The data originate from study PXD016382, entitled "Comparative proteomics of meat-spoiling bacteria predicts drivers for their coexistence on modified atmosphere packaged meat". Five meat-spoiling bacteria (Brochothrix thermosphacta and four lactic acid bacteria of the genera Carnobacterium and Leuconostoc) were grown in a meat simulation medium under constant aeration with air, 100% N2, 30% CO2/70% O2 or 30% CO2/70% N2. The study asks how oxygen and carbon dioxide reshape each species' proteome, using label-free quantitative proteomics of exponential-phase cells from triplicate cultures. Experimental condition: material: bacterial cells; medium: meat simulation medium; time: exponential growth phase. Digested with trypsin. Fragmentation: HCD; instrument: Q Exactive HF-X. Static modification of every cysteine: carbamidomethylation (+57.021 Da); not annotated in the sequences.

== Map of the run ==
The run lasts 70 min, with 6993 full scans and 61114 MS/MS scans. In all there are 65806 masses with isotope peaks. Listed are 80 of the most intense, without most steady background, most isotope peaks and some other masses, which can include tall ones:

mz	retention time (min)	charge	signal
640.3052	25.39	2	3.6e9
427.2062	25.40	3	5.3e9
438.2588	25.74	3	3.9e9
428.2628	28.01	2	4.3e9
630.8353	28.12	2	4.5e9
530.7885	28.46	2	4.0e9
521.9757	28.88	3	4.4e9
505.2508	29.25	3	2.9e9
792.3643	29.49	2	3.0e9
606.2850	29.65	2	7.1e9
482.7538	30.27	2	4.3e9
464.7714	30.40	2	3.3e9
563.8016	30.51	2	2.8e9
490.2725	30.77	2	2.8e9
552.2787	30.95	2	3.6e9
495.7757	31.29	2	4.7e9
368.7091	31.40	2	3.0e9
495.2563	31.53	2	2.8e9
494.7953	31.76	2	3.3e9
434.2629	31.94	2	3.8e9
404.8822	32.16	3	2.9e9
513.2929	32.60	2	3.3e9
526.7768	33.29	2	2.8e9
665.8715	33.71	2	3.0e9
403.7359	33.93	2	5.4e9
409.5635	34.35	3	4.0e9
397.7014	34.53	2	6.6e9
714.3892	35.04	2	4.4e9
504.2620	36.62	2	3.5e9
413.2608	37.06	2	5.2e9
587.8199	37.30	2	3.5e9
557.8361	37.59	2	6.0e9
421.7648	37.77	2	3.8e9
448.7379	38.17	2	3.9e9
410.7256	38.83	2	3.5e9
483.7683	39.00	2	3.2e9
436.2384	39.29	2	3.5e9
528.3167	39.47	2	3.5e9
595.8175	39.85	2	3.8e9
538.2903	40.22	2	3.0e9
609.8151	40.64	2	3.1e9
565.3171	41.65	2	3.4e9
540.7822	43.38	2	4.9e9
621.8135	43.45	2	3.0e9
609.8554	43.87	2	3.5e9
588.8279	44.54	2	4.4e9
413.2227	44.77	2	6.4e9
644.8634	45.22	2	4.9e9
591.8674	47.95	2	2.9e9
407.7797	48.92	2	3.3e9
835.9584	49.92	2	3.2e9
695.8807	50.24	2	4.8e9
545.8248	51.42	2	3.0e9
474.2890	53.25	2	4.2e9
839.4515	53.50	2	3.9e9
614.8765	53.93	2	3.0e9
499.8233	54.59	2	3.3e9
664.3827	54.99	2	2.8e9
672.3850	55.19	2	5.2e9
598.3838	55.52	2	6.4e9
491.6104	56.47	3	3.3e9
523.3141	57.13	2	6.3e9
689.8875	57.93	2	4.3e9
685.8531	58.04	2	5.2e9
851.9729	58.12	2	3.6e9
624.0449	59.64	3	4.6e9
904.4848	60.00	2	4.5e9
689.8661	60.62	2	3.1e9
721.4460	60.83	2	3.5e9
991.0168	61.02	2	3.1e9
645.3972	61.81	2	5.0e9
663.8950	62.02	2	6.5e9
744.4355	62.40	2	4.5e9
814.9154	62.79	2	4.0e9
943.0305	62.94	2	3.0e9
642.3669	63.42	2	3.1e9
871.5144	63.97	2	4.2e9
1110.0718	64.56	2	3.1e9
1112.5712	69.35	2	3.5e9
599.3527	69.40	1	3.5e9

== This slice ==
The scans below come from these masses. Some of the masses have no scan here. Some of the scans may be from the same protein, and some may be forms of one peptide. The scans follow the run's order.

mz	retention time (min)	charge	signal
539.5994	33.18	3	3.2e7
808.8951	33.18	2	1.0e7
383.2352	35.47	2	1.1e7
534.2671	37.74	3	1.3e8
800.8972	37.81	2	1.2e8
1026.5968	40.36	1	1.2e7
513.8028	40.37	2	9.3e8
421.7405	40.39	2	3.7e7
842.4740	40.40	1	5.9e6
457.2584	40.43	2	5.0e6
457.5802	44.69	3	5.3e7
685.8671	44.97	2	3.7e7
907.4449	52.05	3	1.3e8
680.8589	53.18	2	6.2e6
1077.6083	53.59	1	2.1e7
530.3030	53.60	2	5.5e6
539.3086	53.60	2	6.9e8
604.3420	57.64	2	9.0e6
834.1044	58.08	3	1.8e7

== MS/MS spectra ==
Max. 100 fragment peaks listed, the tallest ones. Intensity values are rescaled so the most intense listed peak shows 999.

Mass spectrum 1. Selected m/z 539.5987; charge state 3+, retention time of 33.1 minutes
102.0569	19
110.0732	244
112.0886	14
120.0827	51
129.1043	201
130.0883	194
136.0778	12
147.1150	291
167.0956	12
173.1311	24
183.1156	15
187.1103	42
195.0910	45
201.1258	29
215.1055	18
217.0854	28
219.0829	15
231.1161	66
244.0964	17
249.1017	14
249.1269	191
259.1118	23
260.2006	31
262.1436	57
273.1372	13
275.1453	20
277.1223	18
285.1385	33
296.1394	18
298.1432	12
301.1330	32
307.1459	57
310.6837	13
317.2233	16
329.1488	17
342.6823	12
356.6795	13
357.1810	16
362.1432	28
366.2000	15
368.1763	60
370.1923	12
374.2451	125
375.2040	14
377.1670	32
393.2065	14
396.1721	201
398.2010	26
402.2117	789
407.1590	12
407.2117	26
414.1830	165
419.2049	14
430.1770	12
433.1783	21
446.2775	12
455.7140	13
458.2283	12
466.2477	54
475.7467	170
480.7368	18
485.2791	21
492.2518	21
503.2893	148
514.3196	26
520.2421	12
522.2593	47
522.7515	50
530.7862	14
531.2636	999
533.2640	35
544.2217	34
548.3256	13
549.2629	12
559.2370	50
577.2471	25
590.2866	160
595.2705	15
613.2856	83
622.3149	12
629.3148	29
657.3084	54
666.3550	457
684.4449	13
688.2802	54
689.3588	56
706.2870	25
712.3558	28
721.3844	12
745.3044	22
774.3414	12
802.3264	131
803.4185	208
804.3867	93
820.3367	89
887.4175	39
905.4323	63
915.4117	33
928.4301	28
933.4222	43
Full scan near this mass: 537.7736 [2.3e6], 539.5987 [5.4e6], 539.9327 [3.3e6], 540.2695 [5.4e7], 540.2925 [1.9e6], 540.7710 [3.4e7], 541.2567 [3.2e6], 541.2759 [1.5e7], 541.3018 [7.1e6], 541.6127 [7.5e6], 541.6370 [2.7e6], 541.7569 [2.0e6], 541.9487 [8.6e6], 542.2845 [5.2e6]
Marked peaks:
y1: 147.1150
y2: 262.1436
y5: 533.2640
y6: 590.2866
y7: 689.3588
y8: 804.3867
y9: 905.4323
b2: 195.0910
b3: 296.1394
b5: 466.2477
b6: 613.2856
b6++: 307.1459
b7: 712.3558
b7++: 356.6795
b9: 928.4301
y1-H2O: 129.1043
y1-NH3: 130.0883
y4-H2O: 458.2283
y9-H2O: 887.4175
b6-H2O: 595.2705
b6-H2O++: 298.1432
b8-H2O++: 398.2010
b9-H2O++: 455.7140
a2: 167.0956
int(DVGG): 329.1488
int(TVAM(+15.99)): 419.2049
immonium H: 110.0732
Candidate peptides:
1. GHTVAM(+15.99)VTDVGGVDDK: confident
Protein: BMP family ABC transporter substrate-binding protein (CKN69_12515, A0A2R8A1H4)
Probably co-isolated: EFHYEGGIK/2 at m/z 540.27, with y2 260.2006, b2 277.1223, y3 317.2233, y4 374.2451, b3 414.1830, y5 503.2893, b4 577.2471, y6 666.3550, y7 803.4185, b7 820.3367, b8 933.4222

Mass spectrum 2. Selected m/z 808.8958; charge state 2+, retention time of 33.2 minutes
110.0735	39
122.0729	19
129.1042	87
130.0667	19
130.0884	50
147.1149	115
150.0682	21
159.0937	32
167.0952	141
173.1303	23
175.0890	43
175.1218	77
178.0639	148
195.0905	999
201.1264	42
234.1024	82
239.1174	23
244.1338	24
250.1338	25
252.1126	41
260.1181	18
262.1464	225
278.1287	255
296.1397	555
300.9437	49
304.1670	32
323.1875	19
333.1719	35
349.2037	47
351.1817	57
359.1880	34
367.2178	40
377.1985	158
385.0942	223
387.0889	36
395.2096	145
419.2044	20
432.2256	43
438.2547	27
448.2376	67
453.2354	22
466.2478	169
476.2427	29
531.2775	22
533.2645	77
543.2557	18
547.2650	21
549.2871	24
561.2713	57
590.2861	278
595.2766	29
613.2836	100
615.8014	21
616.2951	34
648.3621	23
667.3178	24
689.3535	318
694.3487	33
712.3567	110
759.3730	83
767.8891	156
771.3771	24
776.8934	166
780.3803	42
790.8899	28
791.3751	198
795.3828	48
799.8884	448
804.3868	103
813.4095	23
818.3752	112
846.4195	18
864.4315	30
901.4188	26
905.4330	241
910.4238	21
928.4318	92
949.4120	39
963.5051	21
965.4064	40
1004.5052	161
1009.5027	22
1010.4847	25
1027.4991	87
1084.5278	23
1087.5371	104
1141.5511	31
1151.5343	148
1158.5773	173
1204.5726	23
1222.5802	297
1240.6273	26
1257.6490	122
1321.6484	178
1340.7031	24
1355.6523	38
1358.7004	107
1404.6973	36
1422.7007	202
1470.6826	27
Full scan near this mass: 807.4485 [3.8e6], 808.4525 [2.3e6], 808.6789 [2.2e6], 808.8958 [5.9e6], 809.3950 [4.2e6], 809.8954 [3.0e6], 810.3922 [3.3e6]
Same neutral mass as scan 1, at another charge and at about the same time. The peaks in common include that scan's b9, y1, y2, y5, y6, y7, y8 and y9.
Marked peaks:
y1: 147.1149
y2: 262.1464
y4: 476.2427
y5: 533.2645
y6: 590.2861
y7: 689.3535
y8: 804.3868
y9: 905.4330
y10: 1004.5052
y11: 1151.5343
y12: 1222.5802
y13: 1321.6484
y14: 1422.7007
y15++: 780.3803
b2: 195.0905
b3: 296.1397
b4: 395.2096
b5: 466.2478
b6: 613.2836
b7: 712.3567
b8: 813.4095
b9: 928.4318
b10: 1027.4991
b11: 1084.5278
b12: 1141.5511
b13: 1240.6273
b14: 1355.6523
b15: 1470.6826
y1-H2O: 129.1042
y1-NH3: 130.0884
y2-H2O: 244.1338
y11-CH4SO: 1087.5371
y12-CH4SO: 1158.5773
y12-H2O: 1204.5726
y13-CH4SO: 1257.6490
y14-CH4SO: 1358.7004
y14-H2O: 1404.6973
y15-H2O++: 771.3771
b3-H2O: 278.1287
b4-H2O: 377.1985
b5-H2O: 448.2376
b6-CH4SO: 549.2871
b6-H2O: 595.2766
b7-H2O: 694.3487
b9-CH4SO: 864.4315
b9-H2O: 910.4238
b10-CH4SO: 963.5051
a2: 167.0952
a5: 438.2547
precursor-CH4SO++: 776.8934
precursor-H2O++: 799.8884
int(TV-CO): 173.1303
int(TV): 201.1264
int(HT): 239.1174
int(TVAM(+15.99)): 419.2044
immonium H: 110.0735
Candidate peptides:
1. GHTVAM(+15.99)VTDVGGVDDK: confident
Protein: BMP family ABC transporter substrate-binding protein (CKN69_12515, A0A2R8A1H4)

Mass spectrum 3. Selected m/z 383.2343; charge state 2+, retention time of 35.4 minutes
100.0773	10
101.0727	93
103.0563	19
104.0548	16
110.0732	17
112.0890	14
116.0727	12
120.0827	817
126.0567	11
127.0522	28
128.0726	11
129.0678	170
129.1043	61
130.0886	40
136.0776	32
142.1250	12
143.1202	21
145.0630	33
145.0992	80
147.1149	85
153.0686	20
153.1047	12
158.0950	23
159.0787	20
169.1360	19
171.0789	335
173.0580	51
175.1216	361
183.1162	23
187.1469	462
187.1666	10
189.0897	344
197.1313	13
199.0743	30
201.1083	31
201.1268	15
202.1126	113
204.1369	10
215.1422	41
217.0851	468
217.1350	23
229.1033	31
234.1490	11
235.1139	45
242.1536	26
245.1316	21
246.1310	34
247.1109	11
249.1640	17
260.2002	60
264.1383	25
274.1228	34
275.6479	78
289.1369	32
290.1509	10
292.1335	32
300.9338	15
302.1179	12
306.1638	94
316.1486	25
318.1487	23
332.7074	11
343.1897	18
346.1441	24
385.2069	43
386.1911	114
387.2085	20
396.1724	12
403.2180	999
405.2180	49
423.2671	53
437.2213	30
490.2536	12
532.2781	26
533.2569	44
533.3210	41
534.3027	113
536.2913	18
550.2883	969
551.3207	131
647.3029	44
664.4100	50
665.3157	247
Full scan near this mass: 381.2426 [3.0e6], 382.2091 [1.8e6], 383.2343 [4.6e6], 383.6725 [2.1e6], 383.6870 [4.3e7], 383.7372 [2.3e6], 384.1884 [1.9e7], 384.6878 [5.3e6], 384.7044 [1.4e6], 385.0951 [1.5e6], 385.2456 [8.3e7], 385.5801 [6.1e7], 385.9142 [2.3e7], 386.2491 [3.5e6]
Marked peaks:
y1: 147.1149
y2: 260.2002
y5: 551.3207
y6: 664.4100
y6++: 332.7074
b2: 215.1422
y1-H2O: 129.1043
y1-NH3: 130.0886
y5-NH3: 534.3027
b2-H2O: 197.1313
a2: 187.1469
immonium Y: 136.0776
Candidate peptides:
1. TLAYGLK: probable
Protein: a variant or close relative of BMP family ABC transporter substrate-binding protein (CKN69_12515, A0A2R8A1H4)

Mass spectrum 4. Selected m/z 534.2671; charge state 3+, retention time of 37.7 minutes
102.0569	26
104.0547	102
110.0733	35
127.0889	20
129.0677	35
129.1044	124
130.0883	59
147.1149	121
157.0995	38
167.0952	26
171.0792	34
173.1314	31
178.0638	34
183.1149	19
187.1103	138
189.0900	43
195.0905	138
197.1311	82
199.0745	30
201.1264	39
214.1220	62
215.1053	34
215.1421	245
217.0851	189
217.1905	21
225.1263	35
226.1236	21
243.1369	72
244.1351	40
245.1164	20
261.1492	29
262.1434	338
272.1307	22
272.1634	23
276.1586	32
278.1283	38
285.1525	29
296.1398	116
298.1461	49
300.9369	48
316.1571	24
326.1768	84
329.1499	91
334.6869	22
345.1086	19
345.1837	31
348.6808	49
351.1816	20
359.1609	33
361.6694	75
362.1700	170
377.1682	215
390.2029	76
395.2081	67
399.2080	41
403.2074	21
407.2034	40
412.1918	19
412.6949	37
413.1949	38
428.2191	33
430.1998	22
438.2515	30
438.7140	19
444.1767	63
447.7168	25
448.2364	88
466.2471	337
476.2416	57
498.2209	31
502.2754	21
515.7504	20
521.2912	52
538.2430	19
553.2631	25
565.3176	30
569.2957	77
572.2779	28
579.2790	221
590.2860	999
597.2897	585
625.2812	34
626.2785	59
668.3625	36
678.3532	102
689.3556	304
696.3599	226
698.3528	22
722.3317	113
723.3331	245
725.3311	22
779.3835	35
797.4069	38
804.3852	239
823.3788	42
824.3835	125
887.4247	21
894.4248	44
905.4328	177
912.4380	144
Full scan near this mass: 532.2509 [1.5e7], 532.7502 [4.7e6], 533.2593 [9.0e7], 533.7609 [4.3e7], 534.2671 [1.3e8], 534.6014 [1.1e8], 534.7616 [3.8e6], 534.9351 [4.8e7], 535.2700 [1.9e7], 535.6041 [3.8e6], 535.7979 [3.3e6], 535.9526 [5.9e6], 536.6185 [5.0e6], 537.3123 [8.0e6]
Compared with scan 1, this peptide measures about 15.99 Da lighter. Recurring here: scan 1's b3, b5, y1, y2, y6, y7, y8 and y9. Shifted by that mass, divided by the ion's charge: scan 1's b6 to 597.2897, b7 to 696.3599, b7++ to 348.6808, b9 to 912.4380.
Marked peaks:
y1: 147.1149
y2: 262.1434
y3: 377.1682
y3++: 189.0900
y4: 476.2416
y6: 590.2860
y7: 689.3556
y7++: 345.1837
y8: 804.3852
y9: 905.4328
b2: 195.0905
b3: 296.1398
b4: 395.2081
b5: 466.2471
b6: 597.2897
b7: 696.3599
b7++: 348.6808
b8: 797.4069
b8++: 399.2080
b9: 912.4380
y1-H2O: 129.1044
y1-NH3: 130.0883
y2-H2O: 244.1351
y2-NH3: 245.1164
y3-H2O: 359.1609
y6-H2O: 572.2779
y9-H2O: 887.4247
b3-H2O: 278.1283
b5-H2O: 448.2364
b6-H2O: 579.2790
b7-H2O: 678.3532
b8-H2O++: 390.2029
b9-H2O: 894.4248
b9-H2O++: 447.7168
a2: 167.0952
a5: 438.2515
a6: 569.2957
a7: 668.3625
int(VG): 157.0995
int(TV-CO): 173.1314
int(TV-H2O): 183.1149
int(DV-CO): 187.1103
int(TD-H2O): 199.0745
int(TV): 201.1264
int(VGG): 214.1220
int(DV): 215.1053
int(TD): 217.0851
int(TVA): 272.1634
int(VTD-H2O): 298.1461
int(VTD): 316.1571
int(DVGG): 329.1499
int(TVAM): 403.2074
immonium M: 104.0547
immonium H: 110.0733
Candidate peptides:
1. GHTVAMVTDVGGVDDK: confident
Protein: BMP family ABC transporter substrate-binding protein (CKN69_12515, A0A2R8A1H4)
Probably co-isolated: EITPSMMEK/2 at m/z 533.26, with b2 243.1369, y2 276.1586, y3 407.2034, y4 538.2430, y5 625.2812, y6 722.3317, y7 823.3788

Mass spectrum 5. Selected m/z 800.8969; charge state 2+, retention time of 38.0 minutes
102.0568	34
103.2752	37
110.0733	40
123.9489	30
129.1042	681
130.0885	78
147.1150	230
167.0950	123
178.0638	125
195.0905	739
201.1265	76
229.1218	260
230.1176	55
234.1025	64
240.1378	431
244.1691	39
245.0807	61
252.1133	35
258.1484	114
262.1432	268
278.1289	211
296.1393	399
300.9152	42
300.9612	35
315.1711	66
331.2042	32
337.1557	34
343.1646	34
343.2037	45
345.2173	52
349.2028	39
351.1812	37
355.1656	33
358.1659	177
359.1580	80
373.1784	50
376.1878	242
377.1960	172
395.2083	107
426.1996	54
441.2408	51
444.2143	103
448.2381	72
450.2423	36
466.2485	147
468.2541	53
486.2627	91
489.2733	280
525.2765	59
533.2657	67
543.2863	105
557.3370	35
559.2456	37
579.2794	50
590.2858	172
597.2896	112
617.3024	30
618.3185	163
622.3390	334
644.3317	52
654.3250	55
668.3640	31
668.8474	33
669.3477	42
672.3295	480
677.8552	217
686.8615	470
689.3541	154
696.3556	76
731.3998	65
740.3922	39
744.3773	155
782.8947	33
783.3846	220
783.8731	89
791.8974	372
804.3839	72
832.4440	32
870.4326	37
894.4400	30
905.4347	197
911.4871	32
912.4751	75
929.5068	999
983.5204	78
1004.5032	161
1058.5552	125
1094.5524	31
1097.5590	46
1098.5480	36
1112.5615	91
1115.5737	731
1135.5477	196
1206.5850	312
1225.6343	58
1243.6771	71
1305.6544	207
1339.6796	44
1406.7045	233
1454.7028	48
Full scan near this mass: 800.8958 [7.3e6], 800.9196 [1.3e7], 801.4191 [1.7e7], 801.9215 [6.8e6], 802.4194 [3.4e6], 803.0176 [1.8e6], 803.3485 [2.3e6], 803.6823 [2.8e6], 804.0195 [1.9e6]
Same neutral mass as scan 4, at another charge and at about the same time. Recurring here: that scan's b6, b7, y1, y2, y6, y7, y8 and y9.
Marked peaks:
y1: 147.1150
y2: 262.1432
y5: 533.2657
y6: 590.2858
y7: 689.3541
y8: 804.3839
y9: 905.4347
y10: 1004.5032
y11: 1135.5477
y12: 1206.5850
y13: 1305.6544
y14: 1406.7045
b2: 195.0905
b3: 296.1393
b4: 395.2083
b5: 466.2485
b6: 597.2896
b7: 696.3556
y1-H2O: 129.1042
y1-NH3: 130.0885
y3-H2O: 359.1580
y7-NH3: 672.3295
y9-H2O++: 444.2143
y13-H2O++: 644.3317
b3-H2O: 278.1289
b4-H2O: 377.1960
b5-H2O: 448.2381
b6-H2O: 579.2794
a2: 167.0950
a7: 668.3640
precursor-H2O++: 791.8974
int(TDVG): 373.1784
immonium H: 110.0733
Candidate peptides:
1. GHTVAMVTDVGGVDDK: confident
Protein: BMP family ABC transporter substrate-binding protein (CKN69_12515, A0A2R8A1H4)
Probably co-isolated: LDEKGEPTLELNDK/2 at m/z 800.92, with b2 229.1218, b3 358.1659, y3 376.1878, b4 486.2627, y4 489.2733, b5 543.2863, y5 618.3185, y6 731.3998, b8 870.4326, y8 929.5068, b9 983.5204, y9 1058.5552, b10 1112.5615, y10 1115.5737, y11 1243.6771

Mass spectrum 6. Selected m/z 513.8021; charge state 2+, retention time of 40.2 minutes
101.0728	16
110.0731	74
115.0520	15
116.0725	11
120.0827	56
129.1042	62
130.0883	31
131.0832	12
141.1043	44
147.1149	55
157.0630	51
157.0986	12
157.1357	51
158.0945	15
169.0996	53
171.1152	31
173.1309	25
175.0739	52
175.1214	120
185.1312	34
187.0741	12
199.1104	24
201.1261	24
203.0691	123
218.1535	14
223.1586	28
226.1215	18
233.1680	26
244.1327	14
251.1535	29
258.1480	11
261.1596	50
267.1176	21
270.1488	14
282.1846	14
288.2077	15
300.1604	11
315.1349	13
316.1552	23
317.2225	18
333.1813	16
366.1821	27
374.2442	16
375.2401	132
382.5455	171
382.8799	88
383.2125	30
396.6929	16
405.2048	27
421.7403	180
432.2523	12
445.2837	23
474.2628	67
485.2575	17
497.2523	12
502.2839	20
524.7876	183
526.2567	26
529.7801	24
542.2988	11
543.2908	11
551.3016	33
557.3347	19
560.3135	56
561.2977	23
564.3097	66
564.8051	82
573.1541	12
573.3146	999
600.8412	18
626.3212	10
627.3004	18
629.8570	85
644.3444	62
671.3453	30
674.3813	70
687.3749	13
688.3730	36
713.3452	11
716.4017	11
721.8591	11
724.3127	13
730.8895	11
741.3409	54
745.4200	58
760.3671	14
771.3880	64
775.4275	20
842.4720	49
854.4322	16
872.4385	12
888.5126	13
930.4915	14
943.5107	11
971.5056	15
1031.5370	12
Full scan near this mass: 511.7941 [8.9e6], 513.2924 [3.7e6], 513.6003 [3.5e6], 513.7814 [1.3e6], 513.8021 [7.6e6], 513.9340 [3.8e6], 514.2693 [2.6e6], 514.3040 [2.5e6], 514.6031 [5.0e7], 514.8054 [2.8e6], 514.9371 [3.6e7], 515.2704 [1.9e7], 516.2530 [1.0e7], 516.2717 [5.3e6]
Marked peaks:
y1: 147.1149
y2: 218.1535
y3: 317.2225
y4: 432.2523
y5: 561.2977
y6: 674.3813
y7: 745.4200
y8: 842.4720
y8++: 421.7403
b2: 185.1312
b3: 282.1846
y1-H2O: 129.1042
y1-NH3: 130.0883
y2-NH3: 201.1261
y5-H2O: 543.2908
a2: 157.1357
Candidate peptides:
1. IAPALEDVAK: probable
Protein: BMP family ABC transporter substrate-binding protein (CKN69_12515, A0A2R8A1H4)
Probably co-isolated: VEHFNNLQDALNK/3 at m/z 514.60, with y2 261.1596, b3 366.1821, y3 374.2442, y4 445.2837, y5 560.3135, b5 627.3004, y6 688.3730, b6 741.3409, b7 854.4322

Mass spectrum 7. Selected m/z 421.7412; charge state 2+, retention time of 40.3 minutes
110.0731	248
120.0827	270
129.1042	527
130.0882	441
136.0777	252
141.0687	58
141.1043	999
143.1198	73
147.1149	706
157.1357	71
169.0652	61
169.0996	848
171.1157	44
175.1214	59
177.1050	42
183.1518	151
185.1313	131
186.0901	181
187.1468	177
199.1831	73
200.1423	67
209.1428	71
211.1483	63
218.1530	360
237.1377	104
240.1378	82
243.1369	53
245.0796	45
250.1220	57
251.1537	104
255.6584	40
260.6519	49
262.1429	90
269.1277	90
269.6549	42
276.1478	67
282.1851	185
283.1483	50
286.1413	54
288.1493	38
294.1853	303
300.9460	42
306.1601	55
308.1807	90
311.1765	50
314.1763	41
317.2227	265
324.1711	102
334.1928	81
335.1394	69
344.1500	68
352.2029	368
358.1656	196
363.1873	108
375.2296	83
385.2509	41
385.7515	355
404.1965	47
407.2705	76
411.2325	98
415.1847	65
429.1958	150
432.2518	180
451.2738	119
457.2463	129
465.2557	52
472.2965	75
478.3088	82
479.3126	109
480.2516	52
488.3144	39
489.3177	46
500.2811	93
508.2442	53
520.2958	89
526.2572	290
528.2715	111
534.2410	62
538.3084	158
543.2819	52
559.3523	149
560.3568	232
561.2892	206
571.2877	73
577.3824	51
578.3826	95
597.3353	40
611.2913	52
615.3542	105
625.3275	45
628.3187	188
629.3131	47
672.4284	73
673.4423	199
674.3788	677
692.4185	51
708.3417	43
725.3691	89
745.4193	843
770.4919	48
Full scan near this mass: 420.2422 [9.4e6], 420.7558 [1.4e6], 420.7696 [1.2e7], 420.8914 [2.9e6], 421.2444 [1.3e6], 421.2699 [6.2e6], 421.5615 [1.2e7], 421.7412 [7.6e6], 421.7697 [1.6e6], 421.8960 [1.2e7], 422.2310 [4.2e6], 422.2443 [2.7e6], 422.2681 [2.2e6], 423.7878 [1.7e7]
Against scan 6, the neutral mass is about 184.12 Da lighter. The two peak together, so the shorter may have broken off the longer in the ion source. Shared peaks include that scan's y1, y2, y3, y4, y6 and y7.
Marked peaks:
y1: 147.1149
y2: 218.1530
y3: 317.2227
y4: 432.2518
y6: 674.3788
y7: 745.4193
b2: 169.0996
b3: 282.1851
b4: 411.2325
b5: 526.2572
b6: 625.3275
y1-H2O: 129.1042
y1-NH3: 130.0882
y2-H2O: 200.1423
y5-H2O: 543.2819
b5-H2O: 508.2442
a2: 141.1043
a6: 597.3353
int(VA-CO): 143.1198
int(AL-CO): 157.1357
int(VA): 171.1157
int(AL): 185.1313
int(LE): 243.1369
int(ED): 245.0796
int(DVA): 286.1413
int(ALE): 314.1763
int(EDV): 344.1500
int(LED): 358.1656
int(EDVA): 415.1847
Candidate peptides:
1. PALEDVAK: confident
Protein: BMP family ABC transporter substrate-binding protein (CKN69_12515, A0A2R8A1H4)

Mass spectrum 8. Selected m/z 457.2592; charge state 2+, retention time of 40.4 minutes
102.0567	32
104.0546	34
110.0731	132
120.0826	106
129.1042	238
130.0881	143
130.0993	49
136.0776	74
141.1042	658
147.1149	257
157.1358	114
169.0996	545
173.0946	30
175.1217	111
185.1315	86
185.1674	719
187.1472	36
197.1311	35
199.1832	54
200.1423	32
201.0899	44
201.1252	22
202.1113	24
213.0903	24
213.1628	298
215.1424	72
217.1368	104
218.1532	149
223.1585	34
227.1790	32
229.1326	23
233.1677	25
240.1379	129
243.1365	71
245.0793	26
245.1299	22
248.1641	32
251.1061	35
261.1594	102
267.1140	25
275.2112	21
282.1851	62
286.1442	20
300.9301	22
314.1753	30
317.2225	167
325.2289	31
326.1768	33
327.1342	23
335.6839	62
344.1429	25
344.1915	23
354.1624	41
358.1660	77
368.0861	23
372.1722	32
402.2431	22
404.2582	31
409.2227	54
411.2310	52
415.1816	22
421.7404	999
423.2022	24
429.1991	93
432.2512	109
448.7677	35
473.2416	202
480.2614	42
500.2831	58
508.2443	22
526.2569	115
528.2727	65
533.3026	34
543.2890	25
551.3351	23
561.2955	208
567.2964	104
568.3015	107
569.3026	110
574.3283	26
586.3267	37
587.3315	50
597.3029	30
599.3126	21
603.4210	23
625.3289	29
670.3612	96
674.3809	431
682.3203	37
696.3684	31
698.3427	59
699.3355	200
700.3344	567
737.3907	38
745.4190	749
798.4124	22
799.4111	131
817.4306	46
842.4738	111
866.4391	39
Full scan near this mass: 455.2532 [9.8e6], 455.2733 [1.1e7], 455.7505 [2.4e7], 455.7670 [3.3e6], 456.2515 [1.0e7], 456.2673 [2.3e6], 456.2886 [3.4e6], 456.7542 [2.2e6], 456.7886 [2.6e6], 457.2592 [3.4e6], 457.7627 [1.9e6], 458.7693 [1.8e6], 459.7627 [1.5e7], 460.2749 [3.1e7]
Against scan 7, this peptide measures about 71.04 Da heavier. Shared peaks include scan 7's y1, y2, y3, y4, y6 and y7. Moved by the same mass: scan 7's b2 to 240.1379 (b3 here), b6 to 696.3684 (b7 here).
Marked peaks:
y1: 147.1149
y2: 218.1532
y3: 317.2225
y4: 432.2512
y5: 561.2955
y6: 674.3809
y7: 745.4190
y8: 842.4738
y8++: 421.7404
b2: 169.0996
b3: 240.1379
b7: 696.3684
y1-H2O: 129.1042
y1-NH3: 130.0881
y2-H2O: 200.1423
y2-NH3: 201.1252
y5-H2O: 543.2890
a2: 141.1042
int(AL-CO): 157.1358
int(AL): 185.1315
int(LE-CO): 215.1424
int(LE): 243.1365
int(ED): 245.0793
int(PAL): 282.1851
int(DVA): 286.1442
int(ALE): 314.1753
int(LED): 358.1660
int(PALE): 411.2310
int(PALED): 526.2569
int(PALEDV): 625.3289
immonium E: 102.0567
Candidate peptides:
1. APALEDVAK: confident
Protein: BMP family ABC transporter substrate-binding protein (CKN69_12515, A0A2R8A1H4)

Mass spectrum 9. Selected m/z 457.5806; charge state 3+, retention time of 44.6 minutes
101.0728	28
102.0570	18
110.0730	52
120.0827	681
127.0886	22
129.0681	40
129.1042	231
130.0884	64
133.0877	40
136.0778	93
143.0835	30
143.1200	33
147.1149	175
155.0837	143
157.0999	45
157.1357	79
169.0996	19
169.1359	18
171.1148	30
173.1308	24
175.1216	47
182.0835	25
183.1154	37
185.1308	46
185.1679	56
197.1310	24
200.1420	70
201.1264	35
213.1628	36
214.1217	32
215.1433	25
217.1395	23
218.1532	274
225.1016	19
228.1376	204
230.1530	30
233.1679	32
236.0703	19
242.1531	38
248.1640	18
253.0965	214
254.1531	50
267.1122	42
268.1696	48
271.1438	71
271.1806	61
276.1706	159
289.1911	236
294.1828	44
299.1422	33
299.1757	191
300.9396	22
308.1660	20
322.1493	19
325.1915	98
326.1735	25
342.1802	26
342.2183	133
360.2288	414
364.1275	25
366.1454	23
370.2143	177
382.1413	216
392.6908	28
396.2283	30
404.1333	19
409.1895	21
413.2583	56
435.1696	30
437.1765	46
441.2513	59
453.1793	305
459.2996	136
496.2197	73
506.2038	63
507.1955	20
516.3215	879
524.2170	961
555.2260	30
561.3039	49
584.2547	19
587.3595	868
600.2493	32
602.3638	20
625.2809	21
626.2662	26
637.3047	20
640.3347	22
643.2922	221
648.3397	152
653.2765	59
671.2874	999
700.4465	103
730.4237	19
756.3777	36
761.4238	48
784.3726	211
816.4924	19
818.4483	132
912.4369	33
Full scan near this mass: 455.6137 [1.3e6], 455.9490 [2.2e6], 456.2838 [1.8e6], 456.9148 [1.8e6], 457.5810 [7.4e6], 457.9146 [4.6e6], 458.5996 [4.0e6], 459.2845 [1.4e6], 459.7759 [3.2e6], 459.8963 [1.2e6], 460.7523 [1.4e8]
Marked peaks:
y1: 147.1149
y2: 218.1532
y3: 289.1911
y4: 360.2288
y5: 459.2996
y5++: 230.1530
y6: 516.3215
y7: 587.3595
y7++: 294.1828
y8: 700.4465
b2: 253.0965
b3: 382.1413
b4: 453.1793
b5: 524.2170
b6: 671.2874
b7: 784.3726
b7++: 392.6908
b9: 912.4369
y1-H2O: 129.1042
y1-NH3: 130.0884
y2-H2O: 200.1420
y2-NH3: 201.1264
y3-H2O: 271.1806
y4-H2O: 342.2183
b3-H2O: 364.1275
b4-H2O: 435.1696
b5-H2O: 506.2038
b6-H2O: 653.2765
a2: 225.1016
a5: 496.2197
a6: 643.2922
a7: 756.3777
int(AG-CO): 101.0728
int(AG): 129.0681
int(AA): 143.0835
int(VA-CO): 143.1200
int(GV): 157.0999
int(LA-CO): 157.1357
int(VA): 171.1148
int(LA): 185.1308
int(AAA): 214.1217
int(AGV): 228.1376
int(LAG): 242.1531
int(HE): 267.1122
int(AGVA): 299.1757
int(HEAA): 409.1895
immonium E: 102.0570
immonium H: 110.0730
immonium F: 120.0827
Candidate peptides:
1. DHEAAFLAGVAAAK: confident
Protein: BMP family ABC transporter substrate-binding protein (CKN69_12515, A0A2R8A1H4)

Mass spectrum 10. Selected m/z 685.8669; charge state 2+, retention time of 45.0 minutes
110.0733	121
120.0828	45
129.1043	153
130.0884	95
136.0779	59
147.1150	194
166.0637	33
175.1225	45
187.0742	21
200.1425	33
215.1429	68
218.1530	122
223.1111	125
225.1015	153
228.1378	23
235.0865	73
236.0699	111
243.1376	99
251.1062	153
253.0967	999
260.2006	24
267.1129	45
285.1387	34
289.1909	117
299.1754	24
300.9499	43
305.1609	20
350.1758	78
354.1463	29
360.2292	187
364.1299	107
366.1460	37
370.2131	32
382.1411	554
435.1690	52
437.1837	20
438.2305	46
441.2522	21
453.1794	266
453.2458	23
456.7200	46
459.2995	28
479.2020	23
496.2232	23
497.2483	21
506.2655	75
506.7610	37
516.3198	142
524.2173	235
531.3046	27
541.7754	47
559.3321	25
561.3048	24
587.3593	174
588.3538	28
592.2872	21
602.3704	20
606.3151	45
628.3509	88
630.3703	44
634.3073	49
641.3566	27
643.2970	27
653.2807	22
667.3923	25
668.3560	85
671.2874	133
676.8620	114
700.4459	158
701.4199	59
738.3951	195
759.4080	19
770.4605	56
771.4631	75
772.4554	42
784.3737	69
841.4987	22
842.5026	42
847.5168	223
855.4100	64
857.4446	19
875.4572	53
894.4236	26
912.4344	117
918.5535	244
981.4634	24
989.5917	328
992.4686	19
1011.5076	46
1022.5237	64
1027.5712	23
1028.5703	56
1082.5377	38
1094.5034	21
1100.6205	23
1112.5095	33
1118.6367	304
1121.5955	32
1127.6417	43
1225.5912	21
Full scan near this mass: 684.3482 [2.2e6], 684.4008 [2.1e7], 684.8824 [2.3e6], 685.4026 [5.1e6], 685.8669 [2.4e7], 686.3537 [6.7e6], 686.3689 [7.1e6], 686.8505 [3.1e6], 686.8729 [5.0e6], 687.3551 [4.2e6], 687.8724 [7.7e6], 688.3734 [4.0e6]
The same neutral mass as scan 9, at another charge and at about the same time. Shared peaks include that scan's y1, y2, y3, y4, y5, y6, y7 and y8.
Marked peaks:
y1: 147.1150
y2: 218.1530
y3: 289.1909
y4: 360.2292
y5: 459.2995
y6: 516.3198
y7: 587.3593
y8: 700.4459
y9: 847.5168
y10: 918.5535
y11: 989.5917
y12: 1118.6367
y13++: 628.3509
b2: 253.0967
b3: 382.1411
b4: 453.1794
b5: 524.2173
b6: 671.2874
b7: 784.3737
b8: 855.4100
b9: 912.4344
b9++: 456.7200
b10: 1011.5076
b11: 1082.5377
b11++: 541.7754
y1-H2O: 129.1043
y1-NH3: 130.0884
y2-H2O: 200.1425
y12-H2O: 1100.6205
b2-H2O: 235.0865
b3-H2O: 364.1299
b4-H2O: 435.1690
b6-H2O: 653.2807
b9-H2O: 894.4236
b10-H2O++: 497.2483
a2: 225.1015
a3: 354.1463
a5: 496.2232
a6: 643.2970
precursor-H2O++: 676.8620
int(AGV): 228.1378
int(HE): 267.1129
int(AGVA): 299.1754
immonium H: 110.0733
immonium F: 120.0828
Candidate peptides:
1. DHEAAFLAGVAAAK: confident
Protein: BMP family ABC transporter substrate-binding protein (CKN69_12515, A0A2R8A1H4)

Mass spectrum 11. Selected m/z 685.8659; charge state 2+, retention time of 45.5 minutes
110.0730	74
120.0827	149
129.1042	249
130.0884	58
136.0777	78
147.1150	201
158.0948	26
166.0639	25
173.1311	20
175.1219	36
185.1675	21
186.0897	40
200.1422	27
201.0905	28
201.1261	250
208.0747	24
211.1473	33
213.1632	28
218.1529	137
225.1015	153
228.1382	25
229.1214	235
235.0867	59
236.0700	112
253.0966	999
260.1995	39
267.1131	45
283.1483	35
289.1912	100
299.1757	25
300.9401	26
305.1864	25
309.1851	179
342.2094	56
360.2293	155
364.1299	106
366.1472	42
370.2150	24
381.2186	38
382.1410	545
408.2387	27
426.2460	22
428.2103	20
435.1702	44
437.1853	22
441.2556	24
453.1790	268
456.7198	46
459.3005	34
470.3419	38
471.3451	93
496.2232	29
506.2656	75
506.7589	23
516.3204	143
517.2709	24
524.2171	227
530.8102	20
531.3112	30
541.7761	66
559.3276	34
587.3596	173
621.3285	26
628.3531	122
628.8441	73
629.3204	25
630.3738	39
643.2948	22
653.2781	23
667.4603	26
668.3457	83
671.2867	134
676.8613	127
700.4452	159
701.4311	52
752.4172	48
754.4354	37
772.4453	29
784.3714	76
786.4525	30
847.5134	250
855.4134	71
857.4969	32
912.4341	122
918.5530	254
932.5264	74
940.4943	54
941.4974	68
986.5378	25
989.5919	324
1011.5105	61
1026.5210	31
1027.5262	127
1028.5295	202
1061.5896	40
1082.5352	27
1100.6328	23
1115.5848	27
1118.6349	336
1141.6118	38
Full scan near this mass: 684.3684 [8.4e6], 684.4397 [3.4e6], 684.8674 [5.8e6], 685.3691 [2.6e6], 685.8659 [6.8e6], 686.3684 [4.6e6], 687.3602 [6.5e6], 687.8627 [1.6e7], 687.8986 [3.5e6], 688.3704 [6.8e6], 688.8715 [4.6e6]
The same precursor as scan 10 and at about the same time. Recurring here: scan 10's y6, y7, y8, y9, y10, y11, y12 and y13++.
Marked peaks:
y1: 147.1150
y2: 218.1529
y3: 289.1912
y4: 360.2293
y5: 459.3005
y6: 516.3204
y7: 587.3596
y8: 700.4452
y9: 847.5134
y10: 918.5530
y11: 989.5919
y12: 1118.6349
y13++: 628.3531
b2: 253.0966
b3: 382.1410
b4: 453.1790
b5: 524.2171
b6: 671.2867
b7: 784.3714
b8: 855.4134
b8++: 428.2103
b9: 912.4341
b9++: 456.7198
b10: 1011.5105
b11: 1082.5352
b11++: 541.7761
y1-H2O: 129.1042
y1-NH3: 130.0884
y2-H2O: 200.1422
y2-NH3: 201.1261
y8-NH3++: 342.2094
y12-H2O: 1100.6328
b2-H2O: 235.0867
b3-H2O: 364.1299
b4-H2O: 435.1702
b6-H2O: 653.2781
a2: 225.1015
a5: 496.2232
a6: 643.2948
precursor-H2O++: 676.8613
int(EA): 201.0905
int(AGV): 228.1382
int(HE): 267.1131
int(AGVA): 299.1757
immonium H: 110.0730
immonium F: 120.0827
Candidate peptides:
1. DHEAAFLAGVAAAK: confident
Protein: BMP family ABC transporter substrate-binding protein (CKN69_12515, A0A2R8A1H4)

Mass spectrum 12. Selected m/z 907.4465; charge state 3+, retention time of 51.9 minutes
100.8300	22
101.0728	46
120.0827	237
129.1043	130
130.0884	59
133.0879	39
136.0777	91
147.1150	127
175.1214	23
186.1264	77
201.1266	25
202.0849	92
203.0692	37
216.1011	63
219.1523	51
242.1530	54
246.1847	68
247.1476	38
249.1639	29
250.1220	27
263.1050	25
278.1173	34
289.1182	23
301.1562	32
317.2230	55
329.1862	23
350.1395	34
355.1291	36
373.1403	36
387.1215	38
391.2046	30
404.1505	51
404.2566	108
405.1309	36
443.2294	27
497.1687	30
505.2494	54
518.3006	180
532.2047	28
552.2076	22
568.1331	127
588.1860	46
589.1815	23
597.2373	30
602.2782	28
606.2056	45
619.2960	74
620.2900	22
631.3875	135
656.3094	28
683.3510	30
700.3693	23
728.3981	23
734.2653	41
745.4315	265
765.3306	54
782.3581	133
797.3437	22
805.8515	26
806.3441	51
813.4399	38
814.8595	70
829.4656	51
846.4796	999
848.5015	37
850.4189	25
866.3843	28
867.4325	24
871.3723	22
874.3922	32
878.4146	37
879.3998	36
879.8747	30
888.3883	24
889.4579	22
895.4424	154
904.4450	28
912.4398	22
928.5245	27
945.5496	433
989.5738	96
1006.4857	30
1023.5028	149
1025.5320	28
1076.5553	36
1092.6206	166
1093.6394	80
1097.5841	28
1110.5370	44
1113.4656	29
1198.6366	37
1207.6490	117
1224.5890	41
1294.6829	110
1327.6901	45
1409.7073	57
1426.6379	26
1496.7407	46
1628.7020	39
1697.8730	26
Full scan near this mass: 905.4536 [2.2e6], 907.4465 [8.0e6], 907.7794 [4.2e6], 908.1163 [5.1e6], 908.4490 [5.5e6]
Marked peaks:
y1: 147.1150
y2: 246.1847
y3: 317.2230
y4: 404.2566
y5: 518.3006
y6: 631.3875
y7: 745.4315
y8: 846.4796
y9: 945.5496
y10: 1092.6206
y11: 1207.6490
y12: 1294.6829
y13: 1409.7073
y14: 1496.7407
b2: 186.1264
b3: 301.1562
b5: 505.2494
b6: 619.2960
b7: 782.3581
b8: 895.4424
b9: 1023.5028
b10: 1110.5370
b11: 1224.5890
b12++: 656.3094
b13: 1426.6379
b15: 1628.7020
b15++: 814.8595
b16++: 888.3883
y1-H2O: 129.1043
y1-NH3: 130.0884
y7-NH3: 728.3981
y9-NH3: 928.5245
y17-H2O++: 904.4450
b7-NH3: 765.3306
b8-NH3: 878.4146
b9-NH3: 1006.4857
b15-H2O++: 805.8515
b15-NH3++: 806.3441
b16-NH3++: 879.8747
int(VT): 201.1266
int(SN): 202.0849
int(SD): 203.0692
int(QS): 216.1011
int(FV-CO): 219.1523
int(LQ): 242.1530
int(FV): 247.1476
int(NY-CO): 250.1220
int(DF): 263.1050
int(NY): 278.1173
int(SNS): 289.1182
int(LQS): 329.1862
int(SDF): 350.1395
int(NYL): 391.2046
int(SDSD): 405.1309
int(LQSN): 443.2294
immonium Q: 101.0728
immonium F: 120.0827
immonium Y: 136.0777
Candidate peptides:
1. GKDGFNYLQSNSDSDFVTNLNSAVK: confident
Protein: BMP family ABC transporter substrate-binding protein (CKN69_12515, A0A2R8A1H4)

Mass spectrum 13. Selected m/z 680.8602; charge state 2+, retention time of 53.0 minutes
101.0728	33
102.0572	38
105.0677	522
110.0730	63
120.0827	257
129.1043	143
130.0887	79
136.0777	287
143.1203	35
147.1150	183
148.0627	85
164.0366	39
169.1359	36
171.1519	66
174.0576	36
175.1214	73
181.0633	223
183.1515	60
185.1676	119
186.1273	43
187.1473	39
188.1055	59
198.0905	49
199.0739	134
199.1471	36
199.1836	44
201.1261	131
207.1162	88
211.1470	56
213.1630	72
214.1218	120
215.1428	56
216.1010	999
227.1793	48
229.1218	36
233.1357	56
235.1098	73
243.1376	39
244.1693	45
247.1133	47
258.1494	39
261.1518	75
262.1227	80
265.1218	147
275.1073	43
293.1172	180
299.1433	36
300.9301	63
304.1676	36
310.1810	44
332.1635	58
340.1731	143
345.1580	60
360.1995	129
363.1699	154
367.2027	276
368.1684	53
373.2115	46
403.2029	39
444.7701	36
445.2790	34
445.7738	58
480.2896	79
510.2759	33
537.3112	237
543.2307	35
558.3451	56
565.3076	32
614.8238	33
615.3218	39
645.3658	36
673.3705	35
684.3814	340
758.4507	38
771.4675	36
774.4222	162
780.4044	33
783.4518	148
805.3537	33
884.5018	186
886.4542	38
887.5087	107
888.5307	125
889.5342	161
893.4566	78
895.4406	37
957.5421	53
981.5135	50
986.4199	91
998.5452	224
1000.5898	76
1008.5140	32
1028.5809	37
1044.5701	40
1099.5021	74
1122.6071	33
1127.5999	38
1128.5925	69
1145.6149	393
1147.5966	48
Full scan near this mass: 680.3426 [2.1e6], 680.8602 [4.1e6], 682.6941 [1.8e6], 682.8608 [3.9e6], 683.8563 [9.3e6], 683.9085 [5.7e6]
Marked peaks:
y1: 147.1150
y2: 310.1810
y3: 367.2027
y4: 480.2896
y5: 537.3112
y6: 684.3814
y7: 783.4518
y8: 884.5018
y9: 998.5452
y10: 1145.6149
b2: 216.1010
b3: 363.1699
y1-H2O: 129.1043
y1-NH3: 130.0887
y9-NH3: 981.5135
y10-H2O: 1127.5999
y10-NH3: 1128.5925
b2-H2O: 198.0905
b2-NH3: 199.0739
b3-H2O: 345.1580
a2: 188.1055
int(TV): 201.1261
int(FN): 262.1227
int(VFG): 304.1676
immonium Q: 101.0728
immonium F: 120.0827
immonium Y: 136.0777
Candidate peptides:
1. SQFNTVFGIGYK: confident
Protein: BMP family ABC transporter substrate-binding protein (CKN69_12515, A0A2R8A1H4)

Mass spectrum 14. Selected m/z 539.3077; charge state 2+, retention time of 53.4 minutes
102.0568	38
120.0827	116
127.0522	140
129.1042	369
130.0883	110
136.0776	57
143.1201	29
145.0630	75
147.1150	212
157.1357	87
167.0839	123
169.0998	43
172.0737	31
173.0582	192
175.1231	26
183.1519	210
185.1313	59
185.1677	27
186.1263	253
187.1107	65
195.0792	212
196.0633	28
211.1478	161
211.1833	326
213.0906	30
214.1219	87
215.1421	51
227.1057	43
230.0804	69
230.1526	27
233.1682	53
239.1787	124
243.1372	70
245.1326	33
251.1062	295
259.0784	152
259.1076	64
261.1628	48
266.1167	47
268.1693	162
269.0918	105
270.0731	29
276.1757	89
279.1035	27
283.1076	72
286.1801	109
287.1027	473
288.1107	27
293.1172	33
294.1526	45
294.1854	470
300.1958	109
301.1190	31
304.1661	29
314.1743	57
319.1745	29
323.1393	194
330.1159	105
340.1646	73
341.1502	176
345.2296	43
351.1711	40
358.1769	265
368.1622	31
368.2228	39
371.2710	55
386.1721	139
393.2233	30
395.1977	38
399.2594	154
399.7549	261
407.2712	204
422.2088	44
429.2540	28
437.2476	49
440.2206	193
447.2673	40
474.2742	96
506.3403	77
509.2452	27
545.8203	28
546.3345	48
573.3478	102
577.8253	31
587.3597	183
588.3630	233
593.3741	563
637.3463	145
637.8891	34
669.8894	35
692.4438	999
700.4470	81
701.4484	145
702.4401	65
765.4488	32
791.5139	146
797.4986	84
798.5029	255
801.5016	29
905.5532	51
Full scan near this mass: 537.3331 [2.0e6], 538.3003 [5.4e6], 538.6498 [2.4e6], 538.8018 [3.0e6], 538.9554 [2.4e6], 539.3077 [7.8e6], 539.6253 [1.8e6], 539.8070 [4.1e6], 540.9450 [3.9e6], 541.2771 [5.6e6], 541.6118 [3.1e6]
Marked peaks:
y1: 147.1150
y2: 294.1854
y3: 407.2712
y4: 506.3403
y5: 593.3741
y6: 692.4438
y7: 791.5139
y8: 905.5532
b2: 173.0582
b3: 287.1027
b4: 386.1721
y1-H2O: 129.1042
y1-NH3: 130.0883
y2-H2O: 276.1757
b3-H2O: 269.0918
b3-NH3: 270.0731
b4-H2O: 368.1622
a2: 145.0630
a3: 259.1076
a4: 358.1769
int(VVS-H2O): 268.1693
int(VVS): 286.1801
int(SVI): 300.1958
int(SVIF): 447.2673
immonium F: 120.0827
Candidate peptides:
1. GDNVVSVIFK: confident
Protein: BMP family ABC transporter substrate-binding protein (CKN69_12515, A0A2R8A1H4)

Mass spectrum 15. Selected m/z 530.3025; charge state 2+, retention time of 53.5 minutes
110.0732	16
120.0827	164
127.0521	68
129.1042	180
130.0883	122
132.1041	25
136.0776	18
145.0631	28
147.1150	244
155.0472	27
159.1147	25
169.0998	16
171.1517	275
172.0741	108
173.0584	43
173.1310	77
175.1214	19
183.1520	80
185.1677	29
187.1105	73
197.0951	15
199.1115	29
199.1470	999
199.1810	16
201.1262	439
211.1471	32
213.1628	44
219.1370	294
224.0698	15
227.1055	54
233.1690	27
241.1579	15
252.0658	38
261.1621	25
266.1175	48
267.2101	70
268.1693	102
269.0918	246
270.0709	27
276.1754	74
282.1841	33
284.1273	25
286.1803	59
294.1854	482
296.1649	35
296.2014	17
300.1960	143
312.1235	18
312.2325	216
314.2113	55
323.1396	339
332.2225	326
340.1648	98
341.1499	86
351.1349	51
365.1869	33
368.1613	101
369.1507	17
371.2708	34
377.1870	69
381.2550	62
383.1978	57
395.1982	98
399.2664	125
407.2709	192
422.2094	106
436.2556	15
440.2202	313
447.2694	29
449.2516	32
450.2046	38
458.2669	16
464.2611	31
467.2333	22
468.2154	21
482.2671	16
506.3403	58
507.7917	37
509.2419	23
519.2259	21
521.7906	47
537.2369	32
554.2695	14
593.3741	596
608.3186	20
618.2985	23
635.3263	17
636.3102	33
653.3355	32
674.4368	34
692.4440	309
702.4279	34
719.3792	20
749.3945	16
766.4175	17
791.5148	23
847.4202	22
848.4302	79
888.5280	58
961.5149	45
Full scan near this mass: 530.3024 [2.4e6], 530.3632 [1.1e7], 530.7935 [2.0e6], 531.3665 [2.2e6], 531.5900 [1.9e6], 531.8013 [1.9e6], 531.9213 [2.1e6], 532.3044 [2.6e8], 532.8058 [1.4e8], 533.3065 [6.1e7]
Relative to scan 14, the neutral mass is about 18.01 Da lighter. The peaks in common include scan 14's y1, y2, y3, y4, y5, y6 and y7. Shifted by that mass: that scan's b2 to 155.0472, b3 to 269.0918, b4 to 368.1613.
Marked peaks:
y1: 147.1150
y2: 294.1854
y3: 407.2709
y4: 506.3403
y5: 593.3741
y6: 692.4440
y7: 791.5148
b2: 155.0472
b3: 269.0918
b4: 368.1613
b5: 467.2333
b6: 554.2695
b7: 653.3355
b8: 766.4175
y1-H2O: 129.1042
y1-NH3: 130.0883
y2-H2O: 276.1754
y6-H2O: 674.4368
y8-NH3: 888.5280
b3-NH3: 252.0658
b4-NH3: 351.1349
b5-NH3: 450.2046
b6-NH3: 537.2369
b7-H2O: 635.3263
b7-NH3: 636.3102
b8-NH3: 749.3945
a2: 127.0521
a4: 340.1648
precursor-NH3++: 521.7906
int(VVS-H2O): 268.1693
int(SVI-H2O): 282.1841
int(VVS): 286.1803
int(SVI): 300.1960
int(VSVI): 399.2664
int(SVIF): 447.2694
immonium F: 120.0827
Candidate peptides:
1. GD(-18.01)NVVSVIFK: probable
Protein: BMP family ABC transporter substrate-binding protein (CKN69_12515, A0A2R8A1H4)

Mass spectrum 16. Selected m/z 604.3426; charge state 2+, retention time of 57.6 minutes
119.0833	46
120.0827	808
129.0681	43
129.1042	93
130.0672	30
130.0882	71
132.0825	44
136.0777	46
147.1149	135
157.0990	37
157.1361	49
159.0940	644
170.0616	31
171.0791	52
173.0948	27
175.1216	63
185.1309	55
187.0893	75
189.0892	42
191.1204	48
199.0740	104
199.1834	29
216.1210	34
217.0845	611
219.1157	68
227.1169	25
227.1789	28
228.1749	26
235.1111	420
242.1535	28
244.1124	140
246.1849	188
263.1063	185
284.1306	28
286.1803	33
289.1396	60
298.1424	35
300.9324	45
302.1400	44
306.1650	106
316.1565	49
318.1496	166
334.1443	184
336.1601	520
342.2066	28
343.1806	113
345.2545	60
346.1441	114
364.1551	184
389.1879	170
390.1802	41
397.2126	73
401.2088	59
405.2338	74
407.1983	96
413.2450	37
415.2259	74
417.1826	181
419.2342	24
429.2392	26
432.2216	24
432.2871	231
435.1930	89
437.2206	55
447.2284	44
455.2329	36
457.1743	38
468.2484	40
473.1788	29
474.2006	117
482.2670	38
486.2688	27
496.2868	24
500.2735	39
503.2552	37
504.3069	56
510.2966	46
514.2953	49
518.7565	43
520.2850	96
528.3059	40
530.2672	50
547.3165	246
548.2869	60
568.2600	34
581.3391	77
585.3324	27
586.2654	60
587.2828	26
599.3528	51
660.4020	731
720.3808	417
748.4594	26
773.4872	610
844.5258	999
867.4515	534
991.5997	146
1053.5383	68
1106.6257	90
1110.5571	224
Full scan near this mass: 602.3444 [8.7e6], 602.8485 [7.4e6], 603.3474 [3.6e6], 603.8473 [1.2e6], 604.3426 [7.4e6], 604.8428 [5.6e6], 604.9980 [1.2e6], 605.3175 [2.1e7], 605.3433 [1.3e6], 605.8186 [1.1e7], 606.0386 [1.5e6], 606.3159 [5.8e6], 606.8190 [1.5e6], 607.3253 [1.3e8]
Marked peaks:
y1: 147.1149
y2: 246.1849
y3: 345.2545
y4: 432.2871
y5: 547.3165
y6: 660.4020
y7: 773.4872
y8: 844.5258
y9: 991.5997
y10: 1106.6257
b2: 217.0845
b3: 364.1551
b4: 435.1930
y1-H2O: 129.1042
y1-NH3: 130.0882
y2-H2O: 228.1749
b2-H2O: 199.0740
b3-H2O: 346.1441
b4-H2O: 417.1826
b5-H2O: 530.2672
a2: 189.0892
a3: 336.1601
a4: 407.1983
int(AI-CO): 157.1361
int(AI): 185.1309
int(FA-CO): 191.1204
int(II-CO): 199.1834
int(FA): 219.1157
int(II): 227.1789
int(N(+0.98)F-CO): 235.1111
int(N(+0.98)F): 263.1063
int(DSV-H2O): 284.1306
int(SVV): 286.1803
int(IDS-H2O): 298.1424
int(DSV): 302.1400
int(IDS): 316.1565
int(N(+0.98)FA): 334.1443
int(IID): 342.2066
int(DSVV): 401.2088
int(AIID): 413.2450
int(IDSV): 415.2259
int(IIDS): 429.2392
int(N(+0.98)FAI): 447.2284
immonium F: 120.0827
Candidate peptides:
1. TN(+0.98)FAIIDSVVK: confident
Protein: BMP family ABC transporter substrate-binding protein (CKN69_12515, A0A2R8A1H4)

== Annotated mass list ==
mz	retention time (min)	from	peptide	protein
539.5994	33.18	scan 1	GHTVAM(+15.99)VTDVGGVDDK	BMP family ABC transporter substrate-binding protein (A0A2R8A1H4)
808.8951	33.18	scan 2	GHTVAM(+15.99)VTDVGGVDDK	BMP family ABC transporter substrate-binding protein (A0A2R8A1H4)
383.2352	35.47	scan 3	TLAYGLK	a variant or close relative of BMP family ABC transporter substrate-binding protein (A0A2R8A1H4)
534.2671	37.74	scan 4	GHTVAMVTDVGGVDDK	BMP family ABC transporter substrate-binding protein (A0A2R8A1H4)
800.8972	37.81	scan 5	GHTVAMVTDVGGVDDK	BMP family ABC transporter substrate-binding protein (A0A2R8A1H4)
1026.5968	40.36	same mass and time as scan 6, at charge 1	IAPALEDVAK	BMP family ABC transporter substrate-binding protein (A0A2R8A1H4)
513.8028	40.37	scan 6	IAPALEDVAK	BMP family ABC transporter substrate-binding protein (A0A2R8A1H4)
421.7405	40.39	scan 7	PALEDVAK	BMP family ABC transporter substrate-binding protein (A0A2R8A1H4)
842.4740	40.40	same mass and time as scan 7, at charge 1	PALEDVAK	BMP family ABC transporter substrate-binding protein (A0A2R8A1H4)
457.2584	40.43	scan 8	APALEDVAK	BMP family ABC transporter substrate-binding protein (A0A2R8A1H4)
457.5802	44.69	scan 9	DHEAAFLAGVAAAK	BMP family ABC transporter substrate-binding protein (A0A2R8A1H4)
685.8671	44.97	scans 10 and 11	DHEAAFLAGVAAAK	BMP family ABC transporter substrate-binding protein (A0A2R8A1H4)
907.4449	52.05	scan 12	GKDGFNYLQSNSDSDFVTNLNSAVK	BMP family ABC transporter substrate-binding protein (A0A2R8A1H4)
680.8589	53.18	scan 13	SQFNTVFGIGYK	BMP family ABC transporter substrate-binding protein (A0A2R8A1H4)
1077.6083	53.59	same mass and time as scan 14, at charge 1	GDNVVSVIFK	BMP family ABC transporter substrate-binding protein (A0A2R8A1H4)
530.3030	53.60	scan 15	GD(-18.01)NVVSVIFK	BMP family ABC transporter substrate-binding protein (A0A2R8A1H4)
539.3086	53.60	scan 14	GDNVVSVIFK	BMP family ABC transporter substrate-binding protein (A0A2R8A1H4)
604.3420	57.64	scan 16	TN(+0.98)FAIIDSVVK	BMP family ABC transporter substrate-binding protein (A0A2R8A1H4)
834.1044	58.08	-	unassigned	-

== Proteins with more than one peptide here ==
- Scans 1, 2, 3, 4, 5, 6, 7, 8, 9, 10, 11, 12, 13, 14, 15 and 16: 10 peptides of BMP family ABC transporter substrate-binding protein (CKN69_12515, A0A2R8A1H4) or of its close relatives.